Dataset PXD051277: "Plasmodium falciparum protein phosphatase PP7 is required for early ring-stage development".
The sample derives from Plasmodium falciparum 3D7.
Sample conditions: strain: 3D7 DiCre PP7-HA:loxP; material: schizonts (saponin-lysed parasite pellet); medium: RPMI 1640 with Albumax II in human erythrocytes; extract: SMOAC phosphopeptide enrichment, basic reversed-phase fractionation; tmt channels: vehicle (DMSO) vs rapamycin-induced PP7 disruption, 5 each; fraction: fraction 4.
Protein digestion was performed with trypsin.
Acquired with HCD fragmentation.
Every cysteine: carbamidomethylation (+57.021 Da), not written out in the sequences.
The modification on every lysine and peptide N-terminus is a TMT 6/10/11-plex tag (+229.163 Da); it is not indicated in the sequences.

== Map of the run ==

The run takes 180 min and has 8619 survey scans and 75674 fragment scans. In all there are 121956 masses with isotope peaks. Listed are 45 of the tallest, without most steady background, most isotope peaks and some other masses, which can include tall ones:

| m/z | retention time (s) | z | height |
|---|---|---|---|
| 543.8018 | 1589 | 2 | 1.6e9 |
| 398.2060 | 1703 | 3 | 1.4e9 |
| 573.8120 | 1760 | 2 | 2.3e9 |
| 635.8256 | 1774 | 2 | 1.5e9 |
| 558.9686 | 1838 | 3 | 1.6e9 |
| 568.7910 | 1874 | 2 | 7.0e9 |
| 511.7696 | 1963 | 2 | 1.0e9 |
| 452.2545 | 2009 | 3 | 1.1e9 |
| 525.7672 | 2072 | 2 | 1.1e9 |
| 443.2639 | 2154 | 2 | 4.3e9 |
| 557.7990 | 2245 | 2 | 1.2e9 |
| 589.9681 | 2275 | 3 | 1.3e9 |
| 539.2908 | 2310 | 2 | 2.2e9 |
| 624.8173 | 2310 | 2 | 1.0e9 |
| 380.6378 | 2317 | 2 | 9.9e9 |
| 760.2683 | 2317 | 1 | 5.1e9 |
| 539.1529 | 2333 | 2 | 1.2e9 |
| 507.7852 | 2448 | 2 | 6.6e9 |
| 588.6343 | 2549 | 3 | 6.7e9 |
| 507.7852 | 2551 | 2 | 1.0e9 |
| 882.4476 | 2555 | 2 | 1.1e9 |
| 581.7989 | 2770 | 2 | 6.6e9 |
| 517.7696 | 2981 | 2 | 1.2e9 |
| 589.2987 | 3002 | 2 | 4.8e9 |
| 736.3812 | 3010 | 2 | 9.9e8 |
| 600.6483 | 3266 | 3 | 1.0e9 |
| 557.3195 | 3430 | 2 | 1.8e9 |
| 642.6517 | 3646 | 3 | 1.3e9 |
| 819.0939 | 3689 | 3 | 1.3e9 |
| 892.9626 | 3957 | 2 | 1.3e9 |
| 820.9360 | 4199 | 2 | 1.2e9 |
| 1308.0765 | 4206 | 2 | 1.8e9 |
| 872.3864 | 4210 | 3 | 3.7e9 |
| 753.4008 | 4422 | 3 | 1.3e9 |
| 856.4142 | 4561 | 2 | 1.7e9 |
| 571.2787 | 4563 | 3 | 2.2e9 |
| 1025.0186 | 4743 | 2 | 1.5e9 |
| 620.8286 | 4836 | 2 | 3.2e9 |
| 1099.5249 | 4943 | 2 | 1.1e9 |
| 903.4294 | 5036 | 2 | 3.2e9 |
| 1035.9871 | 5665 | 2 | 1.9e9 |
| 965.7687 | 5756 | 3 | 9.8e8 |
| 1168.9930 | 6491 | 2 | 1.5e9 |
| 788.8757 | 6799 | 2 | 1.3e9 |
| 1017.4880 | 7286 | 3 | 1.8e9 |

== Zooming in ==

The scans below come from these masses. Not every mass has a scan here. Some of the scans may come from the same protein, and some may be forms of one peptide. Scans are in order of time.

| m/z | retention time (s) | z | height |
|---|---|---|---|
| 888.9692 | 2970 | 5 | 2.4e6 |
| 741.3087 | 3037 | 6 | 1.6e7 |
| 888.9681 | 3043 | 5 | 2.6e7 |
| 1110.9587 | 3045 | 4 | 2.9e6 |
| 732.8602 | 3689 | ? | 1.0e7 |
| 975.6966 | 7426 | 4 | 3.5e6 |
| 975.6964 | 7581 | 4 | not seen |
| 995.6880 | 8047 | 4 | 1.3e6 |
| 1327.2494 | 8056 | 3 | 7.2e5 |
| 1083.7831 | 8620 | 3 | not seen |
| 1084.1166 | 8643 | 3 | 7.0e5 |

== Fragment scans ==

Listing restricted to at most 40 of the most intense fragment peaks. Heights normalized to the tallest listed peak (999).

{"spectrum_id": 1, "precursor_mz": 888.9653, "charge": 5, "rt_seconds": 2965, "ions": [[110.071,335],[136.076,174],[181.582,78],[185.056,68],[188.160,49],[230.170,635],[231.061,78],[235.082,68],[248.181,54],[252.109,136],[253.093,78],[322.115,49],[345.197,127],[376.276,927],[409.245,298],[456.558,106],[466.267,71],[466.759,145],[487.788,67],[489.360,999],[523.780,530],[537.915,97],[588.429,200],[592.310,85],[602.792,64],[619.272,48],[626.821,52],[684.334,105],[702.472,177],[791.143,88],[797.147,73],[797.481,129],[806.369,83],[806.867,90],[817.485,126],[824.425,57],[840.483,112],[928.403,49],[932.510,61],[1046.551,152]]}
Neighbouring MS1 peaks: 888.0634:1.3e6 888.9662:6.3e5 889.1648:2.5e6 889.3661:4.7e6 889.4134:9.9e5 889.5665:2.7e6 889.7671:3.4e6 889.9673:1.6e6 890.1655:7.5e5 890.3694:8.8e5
Candidates:
1) DKDNDHS(ph)DEDEDDDDDDDDNHNHYNSNNVIK - high
From: U4/U6.U5 tri-snRNP-associated protein 1, putative (PF3D7_0323700, O97303)
Identified fragments: 110.071 = immonium H; 136.076 = immonium Y; 230.170 = whole tag; 231.061 = internal DD; 252.109 = internal NH; 253.093 = internal DH; 345.197 = b1; 376.276 = y1; 409.245 = b3^2; 466.267 = b4^2; 489.360 = y2; 523.780 = b5^2; 588.429 = y3; 592.310 = b6^2; 626.821 = b7-98^2; 684.334 = b8-98^2; 702.472 = y4; 806.369 = b10-98^2; 806.867 = b10-98^2 iso1; 817.485 = b3; 928.403 = b12-98^2; 1046.551 = b5

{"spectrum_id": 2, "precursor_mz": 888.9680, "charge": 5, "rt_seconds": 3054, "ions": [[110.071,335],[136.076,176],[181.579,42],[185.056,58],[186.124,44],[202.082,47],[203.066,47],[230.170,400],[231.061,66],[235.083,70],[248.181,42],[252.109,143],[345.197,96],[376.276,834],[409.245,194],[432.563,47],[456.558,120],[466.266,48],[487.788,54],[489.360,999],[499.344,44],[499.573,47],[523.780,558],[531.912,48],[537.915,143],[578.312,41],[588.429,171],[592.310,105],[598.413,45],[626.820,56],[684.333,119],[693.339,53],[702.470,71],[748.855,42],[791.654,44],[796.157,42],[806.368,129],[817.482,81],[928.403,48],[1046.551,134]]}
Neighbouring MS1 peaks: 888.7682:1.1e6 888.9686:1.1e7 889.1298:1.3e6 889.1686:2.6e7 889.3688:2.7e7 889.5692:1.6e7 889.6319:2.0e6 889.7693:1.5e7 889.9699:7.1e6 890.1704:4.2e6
Same precursor as scan 1. The peaks in common include that scan's b4^2, b5, b5^2, b6^2, y1, y2, y3 and y4.
Candidates:
1) DKDNDHS(ph)DEDEDDDDDDDDNHNHYNSNNVIK - high
From: U4/U6.U5 tri-snRNP-associated protein 1, putative (PF3D7_0323700, O97303)
Identified fragments: 110.071 = immonium H; 136.076 = immonium Y; 202.082 = internal NS; 203.066 = internal DD-28; 230.170 = whole tag; 231.061 = internal DD; 252.109 = internal NH; 345.197 = b1; 376.276 = y1; 409.245 = b3^2; 466.266 = b4^2; 489.360 = y2; 523.780 = b5^2; 588.429 = y3; 592.310 = b6^2; 626.820 = b7-98^2; 684.333 = b8-98^2; 702.470 = y4; 748.855 = b9-98^2; 806.368 = b10-98^2; 817.482 = b3; 928.403 = b12-98^2; 1046.551 = b5

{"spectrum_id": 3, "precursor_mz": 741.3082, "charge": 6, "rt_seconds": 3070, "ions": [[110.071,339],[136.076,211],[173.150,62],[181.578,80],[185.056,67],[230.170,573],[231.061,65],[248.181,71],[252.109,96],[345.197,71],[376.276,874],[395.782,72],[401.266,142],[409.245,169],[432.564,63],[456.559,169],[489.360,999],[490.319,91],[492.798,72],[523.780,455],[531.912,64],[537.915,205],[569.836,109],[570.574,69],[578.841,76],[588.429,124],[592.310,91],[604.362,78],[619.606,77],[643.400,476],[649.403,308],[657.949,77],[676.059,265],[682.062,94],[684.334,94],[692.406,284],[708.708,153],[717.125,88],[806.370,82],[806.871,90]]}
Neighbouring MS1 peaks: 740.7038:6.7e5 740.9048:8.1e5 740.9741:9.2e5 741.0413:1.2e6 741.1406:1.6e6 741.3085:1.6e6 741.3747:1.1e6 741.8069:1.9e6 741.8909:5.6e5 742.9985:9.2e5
Candidates:
1) DKDNDHS(ph)DEDEDDDDDDDDNHNHYNSNNVIK picked at isotope +2 - moderate
2) DKDNDHSDEDEDDDDDDDDNHNHYNS(ph)NNVIK picked at isotope +2 - very low
3) DKDNDHSDEDEDDDDDDDDNHNHY(ph)NSNNVIK picked at isotope +2 - very low
From: U4/U6.U5 tri-snRNP-associated protein 1, putative (PF3D7_0323700, O97303)
Identified fragments, assuming the first: 110.071 = immonium H; 136.076 = immonium Y; 230.170 = whole tag; 231.061 = internal DD; 252.109 = internal NH; 345.197 = b1; 376.276 = y1; 409.245 = b3^2; 489.360 = y2; 523.780 = b5^2; 570.574 = b10^3; 588.429 = y3; 592.310 = b6^2; 684.334 = b8-98^2; 806.370 = b10-98^2; 806.871 = b10-98^2 iso1

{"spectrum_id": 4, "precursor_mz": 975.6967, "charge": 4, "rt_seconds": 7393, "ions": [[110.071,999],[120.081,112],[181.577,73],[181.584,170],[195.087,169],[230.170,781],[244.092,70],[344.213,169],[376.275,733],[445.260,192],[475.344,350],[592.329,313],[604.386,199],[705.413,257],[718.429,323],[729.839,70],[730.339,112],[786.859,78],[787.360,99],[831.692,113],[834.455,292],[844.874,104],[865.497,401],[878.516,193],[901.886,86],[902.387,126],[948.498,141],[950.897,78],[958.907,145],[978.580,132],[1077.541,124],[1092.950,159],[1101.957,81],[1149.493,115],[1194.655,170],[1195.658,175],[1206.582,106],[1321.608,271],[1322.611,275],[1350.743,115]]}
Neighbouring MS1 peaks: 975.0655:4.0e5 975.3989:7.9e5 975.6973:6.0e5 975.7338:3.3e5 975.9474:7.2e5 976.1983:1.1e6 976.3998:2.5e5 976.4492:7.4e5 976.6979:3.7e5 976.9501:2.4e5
Candidates:
1) NTFLENEEDHNDDNSS(ph)ELHGVSEIFNEVK - moderate
2) NTFLENEEDHNDDNS(ph)SELHGVSEIFNEVK - very low
From: U4/U6.U5 tri-snRNP-associated protein 1, putative (PF3D7_0323700, O97303)
Identified fragments, assuming the first: 110.071 = immonium H; 120.081 = immonium F; 195.087 = internal HG; 230.170 = whole tag; 244.092 = internal EN; 344.213 = b1; 376.275 = y1; 445.260 = b2; 475.344 = y2; 592.329 = b3; 604.386 = y3; 705.413 = b4; 718.429 = y4; 729.839 = b10^2; 730.339 = b10^2 iso1; 786.859 = b11^2; 787.360 = b11^2 iso1; 834.455 = b5; 865.497 = y5; 901.886 = b13^2; 902.387 = b13^2 iso1; 948.498 = b6; 958.907 = b14^2; 978.580 = y6; 1077.541 = b7; 1194.655 = y8; 1195.658 = y8 iso1; 1206.582 = b8; 1321.608 = b9; 1322.611 = b9 iso1; 1350.743 = y10

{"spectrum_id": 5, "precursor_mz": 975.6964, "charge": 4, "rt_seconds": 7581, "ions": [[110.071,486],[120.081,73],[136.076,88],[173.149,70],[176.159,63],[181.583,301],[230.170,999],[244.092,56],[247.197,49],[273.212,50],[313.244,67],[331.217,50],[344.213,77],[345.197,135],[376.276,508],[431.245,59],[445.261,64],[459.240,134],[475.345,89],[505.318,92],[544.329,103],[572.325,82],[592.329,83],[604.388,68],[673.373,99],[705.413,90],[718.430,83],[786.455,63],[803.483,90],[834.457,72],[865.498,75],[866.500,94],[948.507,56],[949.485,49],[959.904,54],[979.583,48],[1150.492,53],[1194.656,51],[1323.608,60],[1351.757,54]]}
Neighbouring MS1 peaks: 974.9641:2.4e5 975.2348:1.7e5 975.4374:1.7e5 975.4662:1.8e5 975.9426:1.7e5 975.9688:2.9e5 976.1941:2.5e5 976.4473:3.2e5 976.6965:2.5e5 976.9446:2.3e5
Candidates:
1) NTFLENEEDHNDDNS(ph)SELHGVSEIFNEVK - low
2) NTFLENEEDHNDDNSS(ph)ELHGVSEIFNEVK - low
From: U4/U6.U5 tri-snRNP-associated protein 1, putative (PF3D7_0323700, O97303)
Identified fragments, assuming the first: 110.071 = immonium H; 120.081 = immonium F; 230.170 = whole tag; 344.213 = b1; 376.276 = y1; 445.261 = b2; 475.345 = y2; 592.329 = b3; 604.388 = y3; 705.413 = b4; 718.430 = y4; 834.457 = b5; 865.498 = y5; 948.507 = b6; 1194.656 = y8

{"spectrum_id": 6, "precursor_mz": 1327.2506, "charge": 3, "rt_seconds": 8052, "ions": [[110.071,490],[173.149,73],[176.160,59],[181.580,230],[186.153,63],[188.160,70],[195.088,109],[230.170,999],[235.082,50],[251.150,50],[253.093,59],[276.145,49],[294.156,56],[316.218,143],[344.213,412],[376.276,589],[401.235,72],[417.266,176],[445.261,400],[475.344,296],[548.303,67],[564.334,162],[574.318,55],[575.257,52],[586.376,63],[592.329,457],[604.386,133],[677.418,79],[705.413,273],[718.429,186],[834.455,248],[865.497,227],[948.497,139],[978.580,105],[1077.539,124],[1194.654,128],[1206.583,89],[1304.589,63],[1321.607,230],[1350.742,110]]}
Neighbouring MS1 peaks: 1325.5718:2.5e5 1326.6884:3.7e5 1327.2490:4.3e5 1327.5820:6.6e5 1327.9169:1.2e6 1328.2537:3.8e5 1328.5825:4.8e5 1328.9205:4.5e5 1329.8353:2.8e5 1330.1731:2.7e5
Candidates:
1) NTFLENEEDHNDDNS(ph)S(ph)ELHGVSEIFNEVK - very high
From: U4/U6.U5 tri-snRNP-associated protein 1, putative (PF3D7_0323700, O97303)
Identified fragments: 110.071 = immonium H; 195.088 = internal HG; 230.170 = whole tag; 251.150 = internal LH; 253.093 = internal DH; 294.156 = internal HGV; 316.218 = a1; 344.213 = b1; 376.276 = y1; 417.266 = a2; 445.261 = b2; 475.344 = y2; 564.334 = a3; 574.318 = b3-18; 586.376 = y3-18; 592.329 = b3; 604.386 = y3; 677.418 = a4; 705.413 = b4; 718.429 = y4; 834.455 = b5; 865.497 = y5; 948.497 = b6; 978.580 = y6; 1077.539 = b7; 1194.654 = y8; 1206.583 = b8; 1304.589 = b9-17; 1321.607 = b9; 1350.742 = y10

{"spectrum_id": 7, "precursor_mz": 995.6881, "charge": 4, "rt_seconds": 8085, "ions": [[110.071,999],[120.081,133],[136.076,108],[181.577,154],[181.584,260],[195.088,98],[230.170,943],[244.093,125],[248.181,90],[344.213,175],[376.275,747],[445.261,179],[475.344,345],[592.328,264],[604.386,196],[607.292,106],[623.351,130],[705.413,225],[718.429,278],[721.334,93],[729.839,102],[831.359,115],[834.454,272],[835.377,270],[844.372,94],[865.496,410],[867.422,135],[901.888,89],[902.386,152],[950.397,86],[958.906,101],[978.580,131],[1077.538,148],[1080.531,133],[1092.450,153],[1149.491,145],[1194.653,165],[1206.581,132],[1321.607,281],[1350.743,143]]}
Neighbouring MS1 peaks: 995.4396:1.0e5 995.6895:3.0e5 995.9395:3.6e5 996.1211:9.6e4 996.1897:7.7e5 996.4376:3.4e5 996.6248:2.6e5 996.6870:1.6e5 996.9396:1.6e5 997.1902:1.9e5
Same neutral mass as scan 6, in a different charge state. The peaks in common include that scan's y1, y2, y3, y4, y5, y6, y8 and y10.
Candidates:
1) NTFLENEEDHNDDNS(ph)S(ph)ELHGVSEIFNEVK - very high
From: U4/U6.U5 tri-snRNP-associated protein 1, putative (PF3D7_0323700, O97303)
Identified fragments: 110.071 = immonium H; 120.081 = immonium F; 195.088 = internal HG; 230.170 = whole tag; 244.093 = internal EN; 344.213 = b1; 376.275 = y1; 445.261 = b2; 475.344 = y2; 592.328 = b3; 604.386 = y3; 705.413 = b4; 718.429 = y4; 729.839 = b10^2; 834.454 = b5; 844.372 = b12^2; 865.496 = y5; 901.888 = b13^2; 902.386 = b13^2 iso1; 950.397 = b14-17^2; 958.906 = b14^2; 978.580 = y6; 1077.538 = b7; 1092.450 = y25^3; 1194.653 = y8; 1206.581 = b8; 1321.607 = b9; 1350.743 = y10

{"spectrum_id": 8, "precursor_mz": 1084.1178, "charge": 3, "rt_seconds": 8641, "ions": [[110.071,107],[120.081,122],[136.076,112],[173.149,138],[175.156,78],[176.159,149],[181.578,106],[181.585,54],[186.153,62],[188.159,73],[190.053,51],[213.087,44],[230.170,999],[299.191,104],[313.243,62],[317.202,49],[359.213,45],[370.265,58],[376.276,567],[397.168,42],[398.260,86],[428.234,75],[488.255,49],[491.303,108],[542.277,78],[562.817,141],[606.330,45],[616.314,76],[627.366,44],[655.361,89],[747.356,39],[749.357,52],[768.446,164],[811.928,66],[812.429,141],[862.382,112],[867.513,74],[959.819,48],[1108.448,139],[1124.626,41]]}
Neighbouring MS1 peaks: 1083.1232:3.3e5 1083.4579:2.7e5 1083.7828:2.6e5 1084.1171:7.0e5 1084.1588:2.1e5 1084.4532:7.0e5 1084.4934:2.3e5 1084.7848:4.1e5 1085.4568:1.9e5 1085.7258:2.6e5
Candidates:
1) EEQMDMDINYFDNPFS(ph)DNEDDK picked at isotope +1 - low
2) EEQMDMDINY(ph)FDNPFSDNEDDK picked at isotope +1 - low
From: U4/U6.U5 tri-snRNP-associated protein 1, putative (PF3D7_0323700, O97303)
Identified fragments, assuming the first: 120.081 = immonium F; 136.076 = immonium Y; 230.170 = whole tag; 359.213 = b1; 376.276 = y1; 488.255 = b2; 491.303 = y2; 606.330 = y3; 616.314 = b3; 747.356 = b4; 862.382 = b5; 1108.448 = b7

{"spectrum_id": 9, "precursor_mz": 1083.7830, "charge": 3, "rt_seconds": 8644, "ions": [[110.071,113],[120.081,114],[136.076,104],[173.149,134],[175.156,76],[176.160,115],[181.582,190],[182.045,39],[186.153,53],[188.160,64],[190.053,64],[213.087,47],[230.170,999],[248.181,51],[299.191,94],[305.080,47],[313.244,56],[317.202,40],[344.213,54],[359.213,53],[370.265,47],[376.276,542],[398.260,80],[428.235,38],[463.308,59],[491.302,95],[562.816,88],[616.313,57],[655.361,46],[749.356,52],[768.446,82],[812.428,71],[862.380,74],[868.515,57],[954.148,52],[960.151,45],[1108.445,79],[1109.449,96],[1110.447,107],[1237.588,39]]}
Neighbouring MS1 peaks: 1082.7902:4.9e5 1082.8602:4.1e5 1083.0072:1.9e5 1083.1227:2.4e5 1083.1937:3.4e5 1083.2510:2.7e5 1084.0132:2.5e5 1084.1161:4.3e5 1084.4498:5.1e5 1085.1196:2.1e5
Candidates:
1) EEQMDMDINY(ph)FDNPFSDNEDDK - low
2) EEQMDMDINYFDNPFS(ph)DNEDDK - low
From: U4/U6.U5 tri-snRNP-associated protein 1, putative (PF3D7_0323700, O97303)
Identified fragments, assuming the first: 120.081 = immonium F; 136.076 = immonium Y; 230.170 = whole tag; 359.213 = b1; 376.276 = y1; 491.302 = y2; 616.313 = b3; 862.380 = b5; 1108.445 = b7; 1109.449 = b7 iso1; 1110.447 = b7 iso2

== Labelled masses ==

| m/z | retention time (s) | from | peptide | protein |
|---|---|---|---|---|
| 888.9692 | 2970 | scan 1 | DKDNDHS(ph)DEDEDDDDDDDDNHNHYNSNNVIK | U4/U6.U5 tri-snRNP-associated protein 1, putative (O97303) |
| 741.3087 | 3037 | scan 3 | DKDNDHS(ph)DEDEDDDDDDDDNHNHYNSNNVIK picked at isotope +2 (site uncertain) | U4/U6.U5 tri-snRNP-associated protein 1, putative (O97303) |
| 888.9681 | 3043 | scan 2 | DKDNDHS(ph)DEDEDDDDDDDDNHNHYNSNNVIK | U4/U6.U5 tri-snRNP-associated protein 1, putative (O97303) |
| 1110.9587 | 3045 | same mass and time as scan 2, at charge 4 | DKDNDHS(ph)DEDEDDDDDDDDNHNHYNSNNVIK | U4/U6.U5 tri-snRNP-associated protein 1, putative (O97303) |
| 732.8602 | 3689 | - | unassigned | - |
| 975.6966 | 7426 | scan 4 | NTFLENEEDHNDDNSS(ph)ELHGVSEIFNEVK (site uncertain) | U4/U6.U5 tri-snRNP-associated protein 1, putative (O97303) |
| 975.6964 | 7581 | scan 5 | NTFLENEEDHNDDNS(ph)SELHGVSEIFNEVK (site uncertain) | U4/U6.U5 tri-snRNP-associated protein 1, putative (O97303) |
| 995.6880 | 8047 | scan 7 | NTFLENEEDHNDDNS(ph)S(ph)ELHGVSEIFNEVK | U4/U6.U5 tri-snRNP-associated protein 1, putative (O97303) |
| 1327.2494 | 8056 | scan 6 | NTFLENEEDHNDDNS(ph)S(ph)ELHGVSEIFNEVK | U4/U6.U5 tri-snRNP-associated protein 1, putative (O97303) |
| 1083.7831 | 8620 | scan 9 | EEQMDMDINY(ph)FDNPFSDNEDDK (site uncertain) | U4/U6.U5 tri-snRNP-associated protein 1, putative (O97303) |
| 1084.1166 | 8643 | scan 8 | EEQMDMDINYFDNPFS(ph)DNEDDK picked at isotope +1 (site uncertain) | U4/U6.U5 tri-snRNP-associated protein 1, putative (O97303) |

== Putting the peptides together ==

- Scans 1, 2, 3, 4, 5, 6, 7, 8 and 9: 3 peptides of U4/U6.U5 tri-snRNP-associated protein 1, putative (PF3D7_0323700, O97303). These scans cover residues 385-406, 450-480 and 543-571 of its 693 residues.